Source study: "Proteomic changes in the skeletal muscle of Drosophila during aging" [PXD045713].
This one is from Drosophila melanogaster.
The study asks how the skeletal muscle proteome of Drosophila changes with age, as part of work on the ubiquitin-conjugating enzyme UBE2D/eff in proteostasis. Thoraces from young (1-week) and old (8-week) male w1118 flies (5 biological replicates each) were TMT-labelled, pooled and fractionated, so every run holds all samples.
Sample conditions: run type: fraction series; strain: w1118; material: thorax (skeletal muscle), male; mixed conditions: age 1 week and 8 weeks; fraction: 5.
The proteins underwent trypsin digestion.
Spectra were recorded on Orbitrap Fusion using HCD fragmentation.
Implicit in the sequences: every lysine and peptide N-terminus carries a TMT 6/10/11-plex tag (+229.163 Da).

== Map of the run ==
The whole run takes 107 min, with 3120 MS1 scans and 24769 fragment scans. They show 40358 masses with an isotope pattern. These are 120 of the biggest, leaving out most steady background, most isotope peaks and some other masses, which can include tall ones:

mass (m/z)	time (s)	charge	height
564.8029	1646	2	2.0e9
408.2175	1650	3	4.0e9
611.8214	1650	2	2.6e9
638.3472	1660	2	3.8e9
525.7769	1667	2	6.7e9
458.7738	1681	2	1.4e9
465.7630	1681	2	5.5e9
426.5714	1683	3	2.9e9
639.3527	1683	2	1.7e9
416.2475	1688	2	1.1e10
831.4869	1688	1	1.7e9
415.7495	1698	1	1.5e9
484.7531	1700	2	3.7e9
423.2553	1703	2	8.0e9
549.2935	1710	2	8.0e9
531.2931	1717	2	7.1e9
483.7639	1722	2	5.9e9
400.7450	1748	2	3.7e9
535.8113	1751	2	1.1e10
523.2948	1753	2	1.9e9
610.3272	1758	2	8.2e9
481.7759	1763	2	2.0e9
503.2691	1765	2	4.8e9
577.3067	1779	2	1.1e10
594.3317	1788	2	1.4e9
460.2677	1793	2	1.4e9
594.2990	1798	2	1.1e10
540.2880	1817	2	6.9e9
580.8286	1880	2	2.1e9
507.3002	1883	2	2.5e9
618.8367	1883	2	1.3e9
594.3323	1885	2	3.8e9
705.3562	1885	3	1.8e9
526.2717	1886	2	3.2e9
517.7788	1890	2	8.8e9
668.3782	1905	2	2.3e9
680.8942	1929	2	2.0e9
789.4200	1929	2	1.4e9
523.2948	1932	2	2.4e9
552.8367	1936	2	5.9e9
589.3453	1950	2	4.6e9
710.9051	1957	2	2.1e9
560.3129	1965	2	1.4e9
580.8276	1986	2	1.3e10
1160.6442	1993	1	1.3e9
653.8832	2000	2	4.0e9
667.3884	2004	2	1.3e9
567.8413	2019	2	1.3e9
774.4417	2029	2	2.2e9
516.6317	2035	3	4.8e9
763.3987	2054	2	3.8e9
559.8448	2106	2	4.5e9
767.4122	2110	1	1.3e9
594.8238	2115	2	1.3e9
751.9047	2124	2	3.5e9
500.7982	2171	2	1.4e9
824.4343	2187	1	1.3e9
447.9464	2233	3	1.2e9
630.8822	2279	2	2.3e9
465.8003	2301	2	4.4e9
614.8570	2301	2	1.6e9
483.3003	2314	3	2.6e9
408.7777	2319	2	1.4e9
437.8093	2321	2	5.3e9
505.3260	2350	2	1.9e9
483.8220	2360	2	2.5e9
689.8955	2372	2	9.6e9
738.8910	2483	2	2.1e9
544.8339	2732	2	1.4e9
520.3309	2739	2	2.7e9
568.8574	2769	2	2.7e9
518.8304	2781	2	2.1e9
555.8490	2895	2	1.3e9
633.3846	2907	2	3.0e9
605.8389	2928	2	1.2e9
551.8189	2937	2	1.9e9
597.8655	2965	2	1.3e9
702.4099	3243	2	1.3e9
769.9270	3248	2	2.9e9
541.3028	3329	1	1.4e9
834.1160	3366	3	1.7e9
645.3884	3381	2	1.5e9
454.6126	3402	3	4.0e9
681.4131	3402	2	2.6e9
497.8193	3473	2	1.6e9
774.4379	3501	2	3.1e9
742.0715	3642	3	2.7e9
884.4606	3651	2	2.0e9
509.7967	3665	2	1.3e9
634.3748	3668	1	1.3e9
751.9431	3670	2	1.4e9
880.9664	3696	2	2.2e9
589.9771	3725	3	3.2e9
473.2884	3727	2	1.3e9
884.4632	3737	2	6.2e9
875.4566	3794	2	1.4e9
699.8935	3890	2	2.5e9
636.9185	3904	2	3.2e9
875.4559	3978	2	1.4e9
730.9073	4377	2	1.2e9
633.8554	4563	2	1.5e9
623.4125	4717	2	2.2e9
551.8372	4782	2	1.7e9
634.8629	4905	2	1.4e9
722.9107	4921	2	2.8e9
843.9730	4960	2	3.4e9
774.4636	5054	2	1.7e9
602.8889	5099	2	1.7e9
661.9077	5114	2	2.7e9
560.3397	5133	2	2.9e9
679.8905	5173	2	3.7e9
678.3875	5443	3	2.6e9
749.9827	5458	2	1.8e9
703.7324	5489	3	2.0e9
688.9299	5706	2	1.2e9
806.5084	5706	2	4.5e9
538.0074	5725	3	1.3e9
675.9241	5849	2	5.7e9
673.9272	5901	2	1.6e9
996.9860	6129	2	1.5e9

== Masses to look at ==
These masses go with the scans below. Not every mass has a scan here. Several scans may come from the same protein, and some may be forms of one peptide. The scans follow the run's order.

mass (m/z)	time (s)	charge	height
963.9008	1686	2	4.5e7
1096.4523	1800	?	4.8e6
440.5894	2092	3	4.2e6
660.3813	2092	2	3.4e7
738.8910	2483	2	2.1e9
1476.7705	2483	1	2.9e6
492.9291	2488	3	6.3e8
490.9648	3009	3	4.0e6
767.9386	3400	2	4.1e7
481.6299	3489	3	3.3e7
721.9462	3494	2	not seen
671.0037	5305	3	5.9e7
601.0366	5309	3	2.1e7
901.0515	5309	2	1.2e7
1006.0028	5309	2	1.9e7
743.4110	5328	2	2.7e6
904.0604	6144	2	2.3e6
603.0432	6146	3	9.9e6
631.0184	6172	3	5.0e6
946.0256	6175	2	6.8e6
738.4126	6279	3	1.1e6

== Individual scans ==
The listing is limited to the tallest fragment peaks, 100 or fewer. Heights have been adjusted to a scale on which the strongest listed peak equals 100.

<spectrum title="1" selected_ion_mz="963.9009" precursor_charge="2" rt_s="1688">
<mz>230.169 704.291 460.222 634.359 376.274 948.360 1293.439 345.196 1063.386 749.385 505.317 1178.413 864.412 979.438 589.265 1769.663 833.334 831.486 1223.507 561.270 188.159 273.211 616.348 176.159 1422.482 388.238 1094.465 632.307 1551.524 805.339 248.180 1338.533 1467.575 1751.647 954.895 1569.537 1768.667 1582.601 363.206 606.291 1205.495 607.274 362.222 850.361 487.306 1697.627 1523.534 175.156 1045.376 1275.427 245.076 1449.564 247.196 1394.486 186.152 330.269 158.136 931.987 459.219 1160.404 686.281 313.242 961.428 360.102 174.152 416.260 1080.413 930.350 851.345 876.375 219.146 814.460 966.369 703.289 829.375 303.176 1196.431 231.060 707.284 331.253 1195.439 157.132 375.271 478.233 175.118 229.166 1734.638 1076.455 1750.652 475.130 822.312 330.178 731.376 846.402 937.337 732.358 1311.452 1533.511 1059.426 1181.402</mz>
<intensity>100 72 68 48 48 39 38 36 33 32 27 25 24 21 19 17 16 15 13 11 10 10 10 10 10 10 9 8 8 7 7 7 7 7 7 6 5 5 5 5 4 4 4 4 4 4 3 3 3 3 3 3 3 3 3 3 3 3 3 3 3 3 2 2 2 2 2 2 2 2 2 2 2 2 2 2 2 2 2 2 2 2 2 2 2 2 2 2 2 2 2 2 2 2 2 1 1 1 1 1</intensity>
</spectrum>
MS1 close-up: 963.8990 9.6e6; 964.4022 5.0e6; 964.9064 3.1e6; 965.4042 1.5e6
Assignments: 230.169 cleaved tag, 231.060 internal-DD, 245.076 internal-DE, 345.196 b1, 360.102 internal-DED, 376.274 y1, 460.222 b2, 475.130 internal-DEDD, 487.306 y2-H2O, 505.317 y2, 561.270 a3, 589.265 b3, 616.348 y3-H2O, 634.359 y3, 686.281 b4-H2O, 704.291 b4, 731.376 y4-H2O, 732.358 y4-NH3, 749.385 y4, 805.339 a5, 833.334 b5, 846.402 y5-H2O, 864.412 y5, 930.350 b6-H2O, 948.360 b6, 954.895 parent-H2O²⁺, 961.428 y6-H2O, 979.438 y6, 1045.376 b7-H2O, 1063.386 b7, 1076.455 y7-H2O, 1094.465 y7, 1160.404 b8-H2O, 1178.413 b8, 1205.495 y8-H2O, 1223.507 y8, 1275.427 b9-H2O, 1293.439 b9, 1338.533 y9, 1394.486 a10, 1422.482 b10, 1449.564 y10-H2O, 1467.575 y10, 1523.534 a11, 1533.511 b11-H2O, 1551.524 b11, 1582.601 y11
What it could be:
1. DDEDEDDDDEEK, 99%
Protein: Calreticulin (Calr, P29413)

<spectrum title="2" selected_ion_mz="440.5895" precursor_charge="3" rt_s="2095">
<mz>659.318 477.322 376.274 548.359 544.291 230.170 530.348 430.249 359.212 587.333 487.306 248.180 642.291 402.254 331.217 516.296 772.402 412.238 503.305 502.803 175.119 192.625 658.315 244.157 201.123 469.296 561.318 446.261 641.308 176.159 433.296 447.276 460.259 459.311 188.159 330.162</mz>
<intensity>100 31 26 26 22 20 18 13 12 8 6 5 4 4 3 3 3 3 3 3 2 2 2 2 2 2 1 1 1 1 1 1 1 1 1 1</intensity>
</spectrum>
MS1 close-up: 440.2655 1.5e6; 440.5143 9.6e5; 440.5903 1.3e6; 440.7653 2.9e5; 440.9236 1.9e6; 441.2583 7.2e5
Assignments: 230.170 cleaved tag, 331.217 a1, 359.212 b1, 376.274 y1, 402.254 a2, 412.238 b2-H2O, 430.249 b2, 459.311 y2-H2O, 477.322 y2, 516.296 a3, 530.348 y3-H2O, 544.291 b3, 548.359 y3, 641.308 b4-H2O, 642.291 b4-NH3, 659.318 b4, 772.402 b5
What it could be:
1. EANDIATK, 99%
Protein: Succinate--CoA ligase [ADP-forming] subunit beta, mitochondrial (ScsbetaA, Q95U38)

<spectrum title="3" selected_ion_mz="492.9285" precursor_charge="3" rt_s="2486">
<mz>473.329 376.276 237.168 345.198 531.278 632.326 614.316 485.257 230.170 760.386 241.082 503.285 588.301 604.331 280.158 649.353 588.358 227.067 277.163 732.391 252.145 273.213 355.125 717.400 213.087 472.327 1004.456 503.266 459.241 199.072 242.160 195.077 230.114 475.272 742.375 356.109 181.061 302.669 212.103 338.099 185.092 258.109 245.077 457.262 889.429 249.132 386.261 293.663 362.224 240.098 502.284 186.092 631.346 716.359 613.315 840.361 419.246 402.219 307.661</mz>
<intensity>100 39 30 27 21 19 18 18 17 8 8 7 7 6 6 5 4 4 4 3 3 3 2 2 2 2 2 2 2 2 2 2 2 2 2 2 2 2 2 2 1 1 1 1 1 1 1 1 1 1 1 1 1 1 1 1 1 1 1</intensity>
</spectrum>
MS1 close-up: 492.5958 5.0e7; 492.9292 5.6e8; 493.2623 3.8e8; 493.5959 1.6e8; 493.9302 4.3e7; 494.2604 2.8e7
Assignments: 185.092 internal-DP-CO, 212.103 internal-TQ-H2O, 213.087 internal-DP, 227.067 internal-ED-H2O, 230.114 internal-TQ, 230.170 cleaved tag, 237.168 y2²⁺, 240.098 internal-QE-H2O, 245.077 internal-ED, 258.109 internal-QE, 345.198 b1, 376.276 y1, 473.329 y2, 503.285 a2, 531.278 b2, 588.358 y3, 604.331 a3, 614.316 b3-H2O, 632.326 b3, 717.400 y4, 732.391 a4, 742.375 b4-H2O, 760.386 b4, 889.429 b5, 1004.456 b6
What it could be:
1. DWTQEDPK, 99%
Protein: Succinate--CoA ligase [ADP-forming] subunit beta, mitochondrial (ScsbetaA, Q95U38)

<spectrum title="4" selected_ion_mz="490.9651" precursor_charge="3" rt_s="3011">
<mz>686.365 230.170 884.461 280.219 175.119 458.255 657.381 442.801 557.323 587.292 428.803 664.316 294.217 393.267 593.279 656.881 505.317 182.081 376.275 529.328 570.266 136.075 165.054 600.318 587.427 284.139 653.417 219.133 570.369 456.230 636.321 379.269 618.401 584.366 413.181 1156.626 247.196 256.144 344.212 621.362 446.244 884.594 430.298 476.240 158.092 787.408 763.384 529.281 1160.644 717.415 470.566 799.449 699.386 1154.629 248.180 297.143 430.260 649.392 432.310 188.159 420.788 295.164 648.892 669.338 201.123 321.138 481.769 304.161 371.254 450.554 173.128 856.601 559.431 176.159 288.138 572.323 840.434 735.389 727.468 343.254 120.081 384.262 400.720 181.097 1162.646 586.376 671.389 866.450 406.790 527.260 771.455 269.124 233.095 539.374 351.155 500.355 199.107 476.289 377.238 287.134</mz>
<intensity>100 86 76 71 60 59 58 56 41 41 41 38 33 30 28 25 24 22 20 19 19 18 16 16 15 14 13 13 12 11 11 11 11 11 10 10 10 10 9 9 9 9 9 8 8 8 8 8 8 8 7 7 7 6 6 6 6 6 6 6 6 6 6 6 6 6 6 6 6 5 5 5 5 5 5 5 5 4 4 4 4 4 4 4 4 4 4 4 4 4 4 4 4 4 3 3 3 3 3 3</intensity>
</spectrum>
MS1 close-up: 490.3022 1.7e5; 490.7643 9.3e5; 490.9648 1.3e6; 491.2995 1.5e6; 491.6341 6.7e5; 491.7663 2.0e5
Assignments: 158.092 y1-NH3, 175.119 y1, 230.170 cleaved tag, 287.134 y2-NH3, 294.217 b1²⁺, 304.161 y2, 384.262 b3-H2O²⁺, 393.267 b3²⁺, 413.181 internal-PWE, 442.801 b4²⁺, 559.431 a1, 570.266 y4-NH3, 584.366 b6²⁺, 587.292 y4, 587.427 b1, 648.892 b7²⁺, 649.392 b7²⁺ 13C, 669.338 y5-NH3, 686.365 y5, 787.408 y6, 856.601 a4, 866.450 y7-H2O, 884.461 y7, 884.594 b4
What it could be:
1. KPTVPWER, 99%
Protein: Uncharacterized protein, isoform B (EP(2)2054, A1Z9K0)

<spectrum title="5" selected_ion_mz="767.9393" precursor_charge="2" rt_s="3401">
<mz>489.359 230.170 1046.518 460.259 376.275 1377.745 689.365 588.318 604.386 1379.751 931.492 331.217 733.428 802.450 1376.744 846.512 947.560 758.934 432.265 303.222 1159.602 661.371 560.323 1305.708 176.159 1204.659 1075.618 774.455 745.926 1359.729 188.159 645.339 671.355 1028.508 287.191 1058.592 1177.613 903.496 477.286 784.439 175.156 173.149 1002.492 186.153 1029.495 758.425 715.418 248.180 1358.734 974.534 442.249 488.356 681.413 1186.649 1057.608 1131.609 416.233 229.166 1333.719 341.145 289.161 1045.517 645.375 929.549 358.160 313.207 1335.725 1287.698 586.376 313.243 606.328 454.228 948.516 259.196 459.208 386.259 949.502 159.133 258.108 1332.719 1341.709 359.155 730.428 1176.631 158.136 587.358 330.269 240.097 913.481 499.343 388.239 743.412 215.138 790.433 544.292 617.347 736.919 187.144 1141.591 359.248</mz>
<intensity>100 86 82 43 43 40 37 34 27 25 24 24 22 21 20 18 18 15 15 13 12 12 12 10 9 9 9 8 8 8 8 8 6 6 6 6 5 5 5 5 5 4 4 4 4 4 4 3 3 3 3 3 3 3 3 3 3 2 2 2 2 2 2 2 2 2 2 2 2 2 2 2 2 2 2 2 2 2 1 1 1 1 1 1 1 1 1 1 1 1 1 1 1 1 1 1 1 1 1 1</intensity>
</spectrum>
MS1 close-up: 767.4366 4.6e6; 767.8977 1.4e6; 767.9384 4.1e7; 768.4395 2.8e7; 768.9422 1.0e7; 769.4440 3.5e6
Assignments: 187.144 internal-TL-CO, 215.138 internal-TL, 230.170 cleaved tag, 240.097 internal-EQ-H2O, 258.108 internal-EQ, 303.222 a1, 331.217 b1, 341.145 internal-EQT-H2O, 358.160 internal-LED, 359.155 internal-EQT, 359.248 y1-NH3, 376.275 y1, 432.265 a2, 442.249 b2-H2O, 459.208 internal-TLED, 460.259 b2, 489.359 y2, 560.323 a3, 586.376 y3-H2O, 587.358 y3-NH3, 588.318 b3, 604.386 y3, 661.371 a4, 671.355 b4-H2O, 689.365 b4, 715.418 y4-H2O, 733.428 y4, 758.934 parent-H2O²⁺, 774.455 a5, 784.439 b5-H2O, 802.450 b5, 846.512 y5, 903.496 a6, 913.481 b6-H2O, 929.549 y6-H2O, 931.492 b6, 947.560 y6, 1028.508 b7-H2O, 1029.495 b7-NH3, 1046.518 b7, 1057.608 y7-H2O, 1058.592 y7-NH3, 1075.618 y7, 1131.609 a8, 1141.591 b8-H2O, 1159.602 b8, 1186.649 y8-H2O, 1204.659 y8
What it could be:
1. TEQTLEDLK, 99%
Protein: GM21396p (tex, Q8MSF3)

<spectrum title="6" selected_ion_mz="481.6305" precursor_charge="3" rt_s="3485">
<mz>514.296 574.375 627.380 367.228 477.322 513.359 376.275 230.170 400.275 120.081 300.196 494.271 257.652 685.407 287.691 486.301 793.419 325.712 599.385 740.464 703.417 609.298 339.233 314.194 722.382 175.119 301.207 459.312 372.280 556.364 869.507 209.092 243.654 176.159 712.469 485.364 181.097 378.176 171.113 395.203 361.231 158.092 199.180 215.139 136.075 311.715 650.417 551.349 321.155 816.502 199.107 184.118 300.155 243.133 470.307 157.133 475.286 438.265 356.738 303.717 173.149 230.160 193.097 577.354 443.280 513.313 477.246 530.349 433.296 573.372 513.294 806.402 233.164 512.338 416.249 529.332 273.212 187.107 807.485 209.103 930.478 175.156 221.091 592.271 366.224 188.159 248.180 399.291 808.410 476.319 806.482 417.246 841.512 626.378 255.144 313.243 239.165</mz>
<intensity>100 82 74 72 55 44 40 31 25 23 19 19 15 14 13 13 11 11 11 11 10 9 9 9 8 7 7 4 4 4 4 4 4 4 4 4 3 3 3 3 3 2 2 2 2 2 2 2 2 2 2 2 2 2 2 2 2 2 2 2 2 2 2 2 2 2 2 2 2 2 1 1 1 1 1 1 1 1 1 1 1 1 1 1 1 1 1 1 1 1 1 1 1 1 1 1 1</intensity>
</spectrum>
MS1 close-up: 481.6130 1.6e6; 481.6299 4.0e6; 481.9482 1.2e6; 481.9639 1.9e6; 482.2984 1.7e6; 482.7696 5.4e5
Assignments: 120.081 Imm-F, 171.113 internal-PT-CO, 181.097 internal-PT-H2O, 184.118 b1²⁺, 199.107 internal-PT, 215.139 internal-IE-CO, 230.160 y2-H2O²⁺, 230.170 cleaved tag, 239.165 y2²⁺, 243.133 internal-IE, 257.652 b2²⁺, 287.691 y3²⁺, 314.194 b3²⁺, 339.233 a1, 367.228 b1, 376.275 y1, 459.312 y2-H2O, 477.322 y2, 486.301 a2, 514.296 b2, 556.364 y3-H2O, 574.375 y3, 599.385 a3, 627.380 b3, 685.407 y4-H2O, 703.417 y4, 712.469 a4, 740.464 b4, 816.502 y5, 841.512 a5, 869.507 b5
What it could be:
1. HFLIEPTK, 99%
Protein: Blistery, isoform A (by, Q9VHC3)
Another precursor seems to contribute: AVLHAIDVGYR (3+), giving 175.119 y1, 395.203 y3, 400.275 b2, 494.271 y4, 513.359 b3, 609.298 y5, 650.417 b4, 722.382 y6, 793.419 y7, 930.478 y8

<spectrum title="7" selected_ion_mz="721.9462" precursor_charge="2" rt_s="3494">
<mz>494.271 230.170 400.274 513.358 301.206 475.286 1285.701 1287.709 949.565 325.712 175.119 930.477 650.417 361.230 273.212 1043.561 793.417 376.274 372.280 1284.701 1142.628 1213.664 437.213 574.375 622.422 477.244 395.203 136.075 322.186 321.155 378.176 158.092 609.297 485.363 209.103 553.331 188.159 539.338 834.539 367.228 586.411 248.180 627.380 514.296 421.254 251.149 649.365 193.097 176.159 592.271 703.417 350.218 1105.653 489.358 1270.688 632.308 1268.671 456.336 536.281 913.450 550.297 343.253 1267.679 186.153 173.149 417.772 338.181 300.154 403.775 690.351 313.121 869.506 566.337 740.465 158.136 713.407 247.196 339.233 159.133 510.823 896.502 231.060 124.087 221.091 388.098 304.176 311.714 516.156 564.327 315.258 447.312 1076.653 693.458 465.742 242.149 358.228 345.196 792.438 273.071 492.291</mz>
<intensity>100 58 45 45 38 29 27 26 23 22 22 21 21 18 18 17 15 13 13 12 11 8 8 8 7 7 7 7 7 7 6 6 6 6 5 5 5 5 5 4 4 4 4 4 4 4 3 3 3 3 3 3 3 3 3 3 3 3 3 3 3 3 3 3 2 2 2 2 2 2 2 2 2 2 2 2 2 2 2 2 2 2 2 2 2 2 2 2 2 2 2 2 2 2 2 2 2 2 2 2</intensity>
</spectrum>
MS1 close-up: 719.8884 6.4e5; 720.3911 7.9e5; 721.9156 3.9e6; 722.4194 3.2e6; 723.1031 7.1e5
Same neutral mass as scan 6, in a different charge state and at about the same time. The peaks in common include that scan's b1, b2, b3, b4, b5, y1, y3 and y4.
Assignments: 230.170 cleaved tag, 339.233 a1, 367.228 b1, 376.274 y1, 514.296 b2, 574.375 y3, 627.380 b3, 703.417 y4, 740.465 b4, 869.506 b5, 1076.653 y7
What it could be:
1. HFLIEPTK, 90%
Protein: Blistery, isoform A (by, Q9VHC3)

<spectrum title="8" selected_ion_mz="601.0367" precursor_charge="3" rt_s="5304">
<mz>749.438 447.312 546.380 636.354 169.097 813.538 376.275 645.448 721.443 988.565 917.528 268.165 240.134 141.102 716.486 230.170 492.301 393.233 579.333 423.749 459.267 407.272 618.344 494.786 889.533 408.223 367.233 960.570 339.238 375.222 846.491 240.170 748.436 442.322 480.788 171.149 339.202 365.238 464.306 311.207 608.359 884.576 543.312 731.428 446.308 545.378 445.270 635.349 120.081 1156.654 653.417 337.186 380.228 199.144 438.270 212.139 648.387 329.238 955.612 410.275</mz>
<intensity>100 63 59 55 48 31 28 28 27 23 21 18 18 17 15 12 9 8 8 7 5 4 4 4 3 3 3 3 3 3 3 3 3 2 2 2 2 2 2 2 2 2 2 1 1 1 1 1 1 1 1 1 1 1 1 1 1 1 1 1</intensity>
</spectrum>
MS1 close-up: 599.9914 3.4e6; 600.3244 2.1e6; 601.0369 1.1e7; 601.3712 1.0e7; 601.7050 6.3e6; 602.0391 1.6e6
Assignments: 141.102 internal-PA-CO, 169.097 internal-PA, 171.149 internal-VV-CO, 199.144 internal-VV, 230.170 cleaved tag, 240.134 internal-PAA, 268.165 internal-GIP, 337.186 internal-PAAP, 339.202 internal-GIPA, 365.238 a1, 367.233 internal-PAVV, 376.275 y1, 393.233 b1, 407.272 y6²⁺, 408.223 internal-PAAPA, 438.270 internal-PAVVA, 447.312 y2, 464.306 a2, 492.301 b2, 546.380 y3, 579.333 b3, 608.359 a4, 618.344 b4-H2O, 636.354 b4, 645.448 y4, 716.486 y5, 721.443 a5, 731.428 b5-H2O, 749.438 b5, 813.538 y6, 846.491 b6, 884.576 y7, 889.533 a7, 917.528 b7, 955.612 y8, 960.570 a8, 988.565 b8, 1156.654 b10
What it could be:
1. YVSGIPAAPAVVAK, 99%
Protein: Cuticle protein 16.5 (Dmel\CG13047, Q9VV18)

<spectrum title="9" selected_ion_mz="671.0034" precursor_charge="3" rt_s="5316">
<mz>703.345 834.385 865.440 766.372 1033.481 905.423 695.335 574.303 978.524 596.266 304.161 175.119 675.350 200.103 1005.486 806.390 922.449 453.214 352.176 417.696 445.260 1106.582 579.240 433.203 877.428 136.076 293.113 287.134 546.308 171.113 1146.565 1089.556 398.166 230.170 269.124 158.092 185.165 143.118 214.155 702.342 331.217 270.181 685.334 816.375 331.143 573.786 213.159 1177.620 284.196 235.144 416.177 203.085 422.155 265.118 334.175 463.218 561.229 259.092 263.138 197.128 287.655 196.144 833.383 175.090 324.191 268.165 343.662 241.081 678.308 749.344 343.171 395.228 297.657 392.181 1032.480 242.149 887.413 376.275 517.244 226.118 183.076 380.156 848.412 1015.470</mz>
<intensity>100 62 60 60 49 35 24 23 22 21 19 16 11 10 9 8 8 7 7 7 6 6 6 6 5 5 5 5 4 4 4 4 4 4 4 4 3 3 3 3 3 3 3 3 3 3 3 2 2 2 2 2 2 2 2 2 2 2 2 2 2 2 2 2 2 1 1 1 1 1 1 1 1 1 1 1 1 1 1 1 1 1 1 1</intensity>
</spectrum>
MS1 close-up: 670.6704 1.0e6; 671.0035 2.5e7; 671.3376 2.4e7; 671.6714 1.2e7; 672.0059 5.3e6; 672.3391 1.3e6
Assignments: 136.076 Imm-Y, 143.118 internal-VA-CO, 158.092 y1-NH3, 171.113 internal-VA, 175.090 internal-MA-CO, 175.119 y1, 185.165 internal-IV-CO, 200.103 internal-AQ, 203.085 internal-MA, 213.159 internal-IV, 214.155 internal-QI-CO, 230.170 cleaved tag, 235.144 internal-VY-CO, 241.081 internal-EE-H2O, 242.149 internal-QI, 259.092 internal-EE, 263.138 internal-VY, 265.118 internal-YE-CO, 270.181 internal-VAV, 284.196 internal-IVA, 287.134 y2-NH3, 293.113 internal-YE, 304.161 y2, 331.143 internal-MAQ, 331.217 b1, 334.175 internal-AVY, 392.181 internal-VYE, 416.177 y3-NH3, 422.155 internal-YEE, 433.203 y3, 445.260 b2, 463.218 internal-AVYE, 546.308 a3, 574.303 b3, 579.240 y4-NH3, 596.266 y4, 675.350 a4, 678.308 y5-NH3, 685.334 b4-H2O, 695.335 y5, 703.345 b4, 749.344 y6-NH3, 766.372 y6, 806.390 a5, 816.375 b5-H2O, 834.385 b5, 848.412 y7-NH3, 865.440 y7, 877.428 a6, 887.413 b6-H2O, 905.423 b6, 978.524 y8, 1005.486 a7, 1015.470 b7-H2O, 1033.481 b7, 1089.556 y9-NH3, 1106.582 y9, 1146.565 b8, 1177.620 y10
What it could be:
1. TNEEMAQIVAVYEER, 99%
Protein: Annexin B10 (AnxB10, P22465)

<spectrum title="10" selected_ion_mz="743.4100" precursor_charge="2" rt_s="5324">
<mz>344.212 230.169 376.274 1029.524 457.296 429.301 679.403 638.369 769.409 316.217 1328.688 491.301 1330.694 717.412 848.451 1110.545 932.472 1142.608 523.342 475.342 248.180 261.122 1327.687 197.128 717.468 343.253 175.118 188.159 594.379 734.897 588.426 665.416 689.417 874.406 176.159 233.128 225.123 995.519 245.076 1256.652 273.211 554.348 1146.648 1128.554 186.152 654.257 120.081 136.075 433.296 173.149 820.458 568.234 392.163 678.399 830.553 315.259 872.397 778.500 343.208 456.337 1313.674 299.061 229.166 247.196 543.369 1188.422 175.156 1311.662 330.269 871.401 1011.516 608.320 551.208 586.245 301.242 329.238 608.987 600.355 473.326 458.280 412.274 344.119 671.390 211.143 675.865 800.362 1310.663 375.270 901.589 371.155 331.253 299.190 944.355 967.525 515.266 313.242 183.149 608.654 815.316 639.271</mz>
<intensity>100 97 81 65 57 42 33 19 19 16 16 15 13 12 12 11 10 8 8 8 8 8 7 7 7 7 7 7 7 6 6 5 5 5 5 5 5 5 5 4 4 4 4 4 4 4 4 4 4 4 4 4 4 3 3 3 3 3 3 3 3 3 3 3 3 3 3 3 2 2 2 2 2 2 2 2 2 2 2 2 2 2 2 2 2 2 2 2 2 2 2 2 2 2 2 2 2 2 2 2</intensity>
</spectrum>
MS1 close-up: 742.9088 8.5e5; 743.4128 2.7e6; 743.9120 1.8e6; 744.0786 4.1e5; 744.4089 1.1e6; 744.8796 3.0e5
Assignments: 120.081 Imm-F, 136.075 Imm-Y, 183.149 internal-LP-CO, 211.143 internal-LP, 230.169 cleaved tag, 233.128 internal-PY-CO, 261.122 internal-PY, 316.217 a1, 344.212 b1, 376.274 y1, 392.163 internal-PYM, 429.301 a2, 457.296 b2, 491.301 y2, 515.266 y6²⁺, 554.348 b3, 638.369 y3, 654.257 internal-PYMFD, 689.417 a4, 717.412 b4, 734.897 parent-NH3²⁺, 769.409 y4, 820.458 a5, 848.451 b5, 932.472 y5, 967.525 a6, 995.519 b6, 1011.516 y6-H2O, 1029.524 y6, 1110.545 b7, 1142.608 y7
What it could be:
1. NLPYMFDK, 99%
Protein: Tyrosine-protein phosphatase 69D (Ptp69D, P16620)

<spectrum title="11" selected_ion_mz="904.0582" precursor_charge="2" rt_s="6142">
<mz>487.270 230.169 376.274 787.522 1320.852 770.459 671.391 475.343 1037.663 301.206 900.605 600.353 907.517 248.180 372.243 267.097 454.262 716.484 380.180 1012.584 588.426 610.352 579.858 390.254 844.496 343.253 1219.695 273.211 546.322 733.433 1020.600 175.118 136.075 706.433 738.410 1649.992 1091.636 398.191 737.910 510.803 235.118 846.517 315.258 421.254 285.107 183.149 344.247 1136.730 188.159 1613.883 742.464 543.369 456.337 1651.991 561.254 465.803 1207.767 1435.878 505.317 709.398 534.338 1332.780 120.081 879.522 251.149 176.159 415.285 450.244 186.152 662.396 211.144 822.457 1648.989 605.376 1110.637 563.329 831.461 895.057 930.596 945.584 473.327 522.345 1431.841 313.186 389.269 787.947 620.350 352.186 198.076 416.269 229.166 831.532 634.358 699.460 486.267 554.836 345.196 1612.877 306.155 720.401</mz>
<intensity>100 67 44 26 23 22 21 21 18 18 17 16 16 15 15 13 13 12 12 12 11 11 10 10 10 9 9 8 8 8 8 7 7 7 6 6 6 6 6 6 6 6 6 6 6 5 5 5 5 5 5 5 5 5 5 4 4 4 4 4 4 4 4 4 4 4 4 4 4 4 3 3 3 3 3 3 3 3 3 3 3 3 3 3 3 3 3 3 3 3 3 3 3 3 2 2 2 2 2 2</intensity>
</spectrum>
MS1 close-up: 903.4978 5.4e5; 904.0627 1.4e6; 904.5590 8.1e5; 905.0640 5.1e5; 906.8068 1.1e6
Assignments: 230.169 cleaved tag, 251.149 internal-HL, 273.211 a1, 301.206 b1, 313.186 internal-LAQ, 344.247 a2, 372.243 b2, 376.274 y1, 421.254 internal-LAVH, 450.244 internal-HLAQ, 454.262 b7²⁺, 475.343 y2, 487.270 b3, 510.803 b8²⁺, 546.322 b9²⁺, 588.426 y3, 600.353 b4, 610.352 b10²⁺, 671.391 b5, 699.460 y4-NH3, 716.484 y4, 742.464 a6, 770.459 b6, 787.522 y5, 879.522 a7, 895.057 parent-H2O²⁺, 900.605 y6, 907.517 b7, 1020.600 b8, 1037.663 y7, 1091.636 b9, 1136.730 y8, 1207.767 y9, 1219.695 b10, 1320.852 y10, 1332.780 b11, 1431.841 b12, 1435.878 y11
What it could be:
1. AADLAVHLAQIVK, 99%
Protein: Succinate--CoA ligase [ADP-forming] subunit beta, mitochondrial (ScsbetaA, Q95U38)

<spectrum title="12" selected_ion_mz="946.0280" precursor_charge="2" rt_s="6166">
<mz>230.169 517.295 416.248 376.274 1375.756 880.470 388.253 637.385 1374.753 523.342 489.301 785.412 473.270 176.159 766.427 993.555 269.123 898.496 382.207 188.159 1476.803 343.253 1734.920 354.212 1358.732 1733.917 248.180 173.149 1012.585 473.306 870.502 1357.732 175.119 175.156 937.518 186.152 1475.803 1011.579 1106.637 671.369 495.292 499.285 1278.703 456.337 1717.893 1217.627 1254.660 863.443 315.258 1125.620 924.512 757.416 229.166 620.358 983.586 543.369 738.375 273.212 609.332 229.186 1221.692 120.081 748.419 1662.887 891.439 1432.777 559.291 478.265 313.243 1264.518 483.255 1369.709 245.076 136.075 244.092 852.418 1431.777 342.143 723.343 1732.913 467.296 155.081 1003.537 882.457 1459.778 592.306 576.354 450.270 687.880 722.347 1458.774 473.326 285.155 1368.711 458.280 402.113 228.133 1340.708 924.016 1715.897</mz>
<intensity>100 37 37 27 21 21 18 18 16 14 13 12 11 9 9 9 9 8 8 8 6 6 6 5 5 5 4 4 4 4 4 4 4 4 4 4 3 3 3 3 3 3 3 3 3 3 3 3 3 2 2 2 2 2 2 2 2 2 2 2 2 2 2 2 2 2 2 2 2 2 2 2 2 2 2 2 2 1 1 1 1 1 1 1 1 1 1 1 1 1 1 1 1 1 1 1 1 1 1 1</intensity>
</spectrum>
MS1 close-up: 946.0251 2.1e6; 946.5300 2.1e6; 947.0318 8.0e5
Assignments: 120.081 Imm-F, 155.081 internal-PG, 228.133 internal-NL, 230.169 cleaved tag, 244.092 internal-NE, 269.123 internal-PGN, 285.155 internal-GNL, 376.274 y1, 382.207 internal-PGNL, 388.253 a1, 416.248 b1, 489.301 a2, 495.292 internal-PGNLI, 499.285 b2-H2O, 517.295 b2, 523.342 y2, 609.332 internal-PGNLIN, 620.358 y3-NH3, 637.385 y3, 671.369 b4, 687.880 y10²⁺, 748.419 y4-H2O, 757.416 a5, 766.427 y4, 785.412 b5, 863.443 y5-NH3, 870.502 a6, 880.470 y5, 898.496 b6, 937.518 parent-NH3²⁺, 983.586 a7, 993.555 y6, 1011.579 b7, 1012.585 b7 13C, 1106.637 y7, 1125.620 b8, 1254.660 b9, 1340.708 a10, 1357.732 y10-NH3, 1358.732 y10-NH3 13C, 1368.711 b10, 1369.709 b10 13C, 1374.753 y10, 1375.756 y10 13C, 1458.774 y11-NH3, 1459.778 y11-NH3 13C, 1475.803 y11
What it could be:
1. WTPGNLINENFK, 99%
Protein: Thiamine pyrophosphokinase 1 (Dmel\CG14721, Q8T4A5)

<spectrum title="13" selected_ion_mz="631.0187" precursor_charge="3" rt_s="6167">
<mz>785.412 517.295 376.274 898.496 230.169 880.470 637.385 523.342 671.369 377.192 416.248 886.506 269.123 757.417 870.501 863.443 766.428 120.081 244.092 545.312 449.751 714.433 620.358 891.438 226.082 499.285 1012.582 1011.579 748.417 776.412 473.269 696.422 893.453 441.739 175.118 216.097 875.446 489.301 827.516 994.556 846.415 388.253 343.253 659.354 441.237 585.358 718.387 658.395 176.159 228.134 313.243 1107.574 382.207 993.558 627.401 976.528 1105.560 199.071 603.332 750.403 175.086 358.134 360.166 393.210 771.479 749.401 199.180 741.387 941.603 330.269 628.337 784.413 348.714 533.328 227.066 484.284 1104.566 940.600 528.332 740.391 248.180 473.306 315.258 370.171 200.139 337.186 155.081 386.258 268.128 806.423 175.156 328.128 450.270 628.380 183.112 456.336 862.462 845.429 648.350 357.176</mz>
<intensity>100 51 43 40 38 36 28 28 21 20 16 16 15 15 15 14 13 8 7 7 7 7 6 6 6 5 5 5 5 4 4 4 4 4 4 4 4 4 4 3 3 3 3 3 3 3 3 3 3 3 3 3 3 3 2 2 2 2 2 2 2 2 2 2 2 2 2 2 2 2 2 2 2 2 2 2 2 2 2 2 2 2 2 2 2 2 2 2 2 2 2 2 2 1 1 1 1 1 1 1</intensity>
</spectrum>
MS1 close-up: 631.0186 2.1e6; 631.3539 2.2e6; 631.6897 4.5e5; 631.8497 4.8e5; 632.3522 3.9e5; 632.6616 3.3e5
The same neutral mass as scan 12, in a different charge state and at about the same time. Recurring here: scan 12's b6, b7, y1, y2, y3, y4, y5 and y6.
Assignments: 120.081 Imm-F, 155.081 internal-PG, 200.139 internal-NL-CO, 216.097 internal-NE-CO, 226.082 internal-NE-H2O, 228.134 internal-NL, 230.169 cleaved tag, 244.092 internal-NE, 269.123 internal-PGN, 357.176 internal-INE, 358.134 internal-NEN, 370.171 internal-TPGN, 376.274 y1, 382.207 internal-PGNL, 388.253 a1, 416.248 b1, 489.301 a2, 499.285 b2-H2O, 517.295 b2, 523.342 y2, 545.312 y7-NH3²⁺, 620.358 y3-NH3, 637.385 y3, 671.369 b4, 748.417 y4-H2O, 749.401 y4-NH3, 757.417 a5, 766.428 y4, 785.412 b5, 862.462 y5-H2O, 863.443 y5-NH3, 870.501 a6, 880.470 y5, 898.496 b6, 976.528 y6-NH3, 993.558 y6, 994.556 b7-NH3, 1011.579 b7, 1012.582 b7 13C
What it could be:
1. WTPGNLINENFK, 99%
Protein: Thiamine pyrophosphokinase 1 (Dmel\CG14721, Q8T4A5)

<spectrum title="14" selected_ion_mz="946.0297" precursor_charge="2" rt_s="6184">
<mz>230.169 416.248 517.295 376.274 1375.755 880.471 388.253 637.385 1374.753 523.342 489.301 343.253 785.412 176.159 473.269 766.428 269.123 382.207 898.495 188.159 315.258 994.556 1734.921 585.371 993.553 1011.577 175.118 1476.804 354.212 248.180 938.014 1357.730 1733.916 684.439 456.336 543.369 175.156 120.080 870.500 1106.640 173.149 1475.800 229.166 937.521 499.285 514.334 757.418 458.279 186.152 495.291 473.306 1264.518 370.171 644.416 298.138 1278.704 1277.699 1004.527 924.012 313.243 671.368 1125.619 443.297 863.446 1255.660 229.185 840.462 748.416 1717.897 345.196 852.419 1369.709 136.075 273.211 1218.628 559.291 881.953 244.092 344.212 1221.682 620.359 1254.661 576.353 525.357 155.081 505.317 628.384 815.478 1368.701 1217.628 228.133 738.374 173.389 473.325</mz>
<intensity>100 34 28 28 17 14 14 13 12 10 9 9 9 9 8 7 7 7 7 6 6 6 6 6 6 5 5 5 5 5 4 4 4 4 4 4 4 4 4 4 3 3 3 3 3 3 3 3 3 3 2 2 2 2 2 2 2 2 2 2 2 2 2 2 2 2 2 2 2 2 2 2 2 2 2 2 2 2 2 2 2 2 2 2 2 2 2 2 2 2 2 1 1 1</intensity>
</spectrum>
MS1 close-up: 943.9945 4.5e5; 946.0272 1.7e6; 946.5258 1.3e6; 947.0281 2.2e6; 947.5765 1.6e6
Same precursor as scan 12 and at about the same time. Shared peaks include scan 12's y2, y3, y4, y5, y6, y7, y10 and y11.
Assignments: 120.080 Imm-F, 155.081 internal-PG, 228.133 internal-NL, 230.169 cleaved tag, 244.092 internal-NE, 269.123 internal-PGN, 370.171 internal-TPGN, 376.274 y1, 382.207 internal-PGNL, 388.253 a1, 416.248 b1, 489.301 a2, 495.291 internal-PGNLI, 499.285 b2-H2O, 517.295 b2, 523.342 y2, 620.359 y3-NH3, 637.385 y3, 671.368 b4, 748.416 y4-H2O, 757.418 a5, 766.428 y4, 785.412 b5, 863.446 y5-NH3, 870.500 a6, 880.471 y5, 898.495 b6, 993.553 y6, 994.556 b7-NH3, 1011.577 b7, 1106.640 y7, 1125.619 b8, 1254.661 b9, 1255.660 b9 13C, 1277.699 y9, 1278.704 y9 13C, 1357.730 y10-NH3, 1368.701 b10, 1369.709 b10 13C, 1374.753 y10, 1375.755 y10 13C, 1475.800 y11, 1476.804 y11 13C
What it could be:
1. WTPGNLINENFK, 99%
Protein: Thiamine pyrophosphokinase 1 (Dmel\CG14721, Q8T4A5)

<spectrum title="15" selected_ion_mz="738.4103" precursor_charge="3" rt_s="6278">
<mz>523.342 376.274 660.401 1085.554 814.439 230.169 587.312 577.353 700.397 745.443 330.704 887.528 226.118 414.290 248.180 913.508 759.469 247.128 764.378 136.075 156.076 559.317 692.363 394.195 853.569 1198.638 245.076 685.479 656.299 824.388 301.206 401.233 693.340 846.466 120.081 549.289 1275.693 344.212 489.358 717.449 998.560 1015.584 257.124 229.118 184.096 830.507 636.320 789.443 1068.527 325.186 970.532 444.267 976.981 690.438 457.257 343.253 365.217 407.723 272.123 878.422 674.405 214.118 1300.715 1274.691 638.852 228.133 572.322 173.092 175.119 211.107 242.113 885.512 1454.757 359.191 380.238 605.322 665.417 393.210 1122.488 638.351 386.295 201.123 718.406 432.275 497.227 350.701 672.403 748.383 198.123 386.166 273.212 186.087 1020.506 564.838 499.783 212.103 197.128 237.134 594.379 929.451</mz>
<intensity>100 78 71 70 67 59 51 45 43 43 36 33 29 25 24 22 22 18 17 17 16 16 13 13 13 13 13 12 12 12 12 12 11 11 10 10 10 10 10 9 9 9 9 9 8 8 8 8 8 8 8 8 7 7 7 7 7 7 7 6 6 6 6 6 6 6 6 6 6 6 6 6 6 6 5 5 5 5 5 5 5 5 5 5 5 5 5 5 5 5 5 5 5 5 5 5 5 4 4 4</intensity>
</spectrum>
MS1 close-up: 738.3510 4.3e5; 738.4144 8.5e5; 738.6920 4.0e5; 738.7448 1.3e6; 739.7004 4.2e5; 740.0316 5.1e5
Assignments: 120.081 Imm-F, 186.087 internal-QG, 201.123 internal-DL-CO, 214.118 internal-NV, 228.133 internal-IN, 229.118 internal-DL, 230.169 cleaved tag, 237.134 internal-VH, 257.124 internal-QGA, 272.123 internal-VGD, 330.704 y3²⁺, 344.212 b1, 376.274 y1, 380.238 y4²⁺, 386.166 internal-NVGD, 401.233 b2, 444.267 y6²⁺, 499.783 y7-NH3²⁺, 523.342 y2, 559.317 a3, 564.838 y8²⁺, 587.312 b3, 660.401 y3, 672.403 a4, 700.397 b4, 759.469 y4, 814.439 b5, 830.507 y5, 885.512 a6, 887.528 y6, 913.508 b6, 970.532 b7, 998.560 y7-NH3, 1015.584 y7, 1068.527 b8-NH3, 1085.554 b8, 1198.638 b9, 1300.715 y10, 1454.757 b12
What it could be:
1. NGWINVGDLQGAVHFK, 99%
Protein: non-specific serine/threonine protein kinase (msn, Q9W002)

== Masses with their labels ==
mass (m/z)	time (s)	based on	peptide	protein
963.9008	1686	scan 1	DDEDEDDDDEEK	Calr
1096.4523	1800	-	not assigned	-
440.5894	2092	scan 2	EANDIATK	ScsbetaA
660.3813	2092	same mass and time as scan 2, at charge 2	EANDIATK	ScsbetaA
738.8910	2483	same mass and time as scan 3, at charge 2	DWTQEDPK	ScsbetaA
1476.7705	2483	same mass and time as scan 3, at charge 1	DWTQEDPK	ScsbetaA
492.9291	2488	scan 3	DWTQEDPK	ScsbetaA
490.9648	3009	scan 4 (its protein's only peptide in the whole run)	KPTVPWER	Uncharacterized protein, isoform B (A1Z9K0) (rests on one peptide)
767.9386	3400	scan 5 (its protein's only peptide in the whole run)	TEQTLEDLK	tex (rests on one peptide)
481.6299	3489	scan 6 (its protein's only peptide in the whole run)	HFLIEPTK	Blistery, isoform A (Q9VHC3) (rests on one peptide)
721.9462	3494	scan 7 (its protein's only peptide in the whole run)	HFLIEPTK	Blistery, isoform A (Q9VHC3) (rests on one peptide)
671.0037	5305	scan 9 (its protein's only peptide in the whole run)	TNEEMAQIVAVYEER	AnxB10 (rests on one peptide)
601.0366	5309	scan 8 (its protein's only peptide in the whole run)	YVSGIPAAPAVVAK	Cuticle protein 16.5 (Q9VV18) (rests on one peptide)
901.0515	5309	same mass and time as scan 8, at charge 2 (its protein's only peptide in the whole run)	YVSGIPAAPAVVAK	Cuticle protein 16.5 (Q9VV18) (rests on one peptide)
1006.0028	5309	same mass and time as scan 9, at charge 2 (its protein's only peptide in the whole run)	TNEEMAQIVAVYEER	AnxB10 (rests on one peptide)
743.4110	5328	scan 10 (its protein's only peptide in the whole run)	NLPYMFDK	Ptp69D (rests on one peptide)
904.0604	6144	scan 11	AADLAVHLAQIVK	ScsbetaA
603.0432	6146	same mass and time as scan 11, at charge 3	AADLAVHLAQIVK	ScsbetaA
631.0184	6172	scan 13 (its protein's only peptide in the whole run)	WTPGNLINENFK	Thiamine pyrophosphokinase 1 (Q8T4A5) (rests on one peptide)
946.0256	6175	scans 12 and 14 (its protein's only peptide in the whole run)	WTPGNLINENFK	Thiamine pyrophosphokinase 1 (Q8T4A5) (rests on one peptide)
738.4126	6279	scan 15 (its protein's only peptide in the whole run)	NGWINVGDLQGAVHFK	msn (rests on one peptide)

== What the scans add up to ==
- Scans 2, 3 and 11: 3 peptides of Succinate--CoA ligase [ADP-forming] subunit beta, mitochondrial (ScsbetaA, Q95U38). These scans cover residues 67-74, 279-286 and 422-434 of its 503 residues.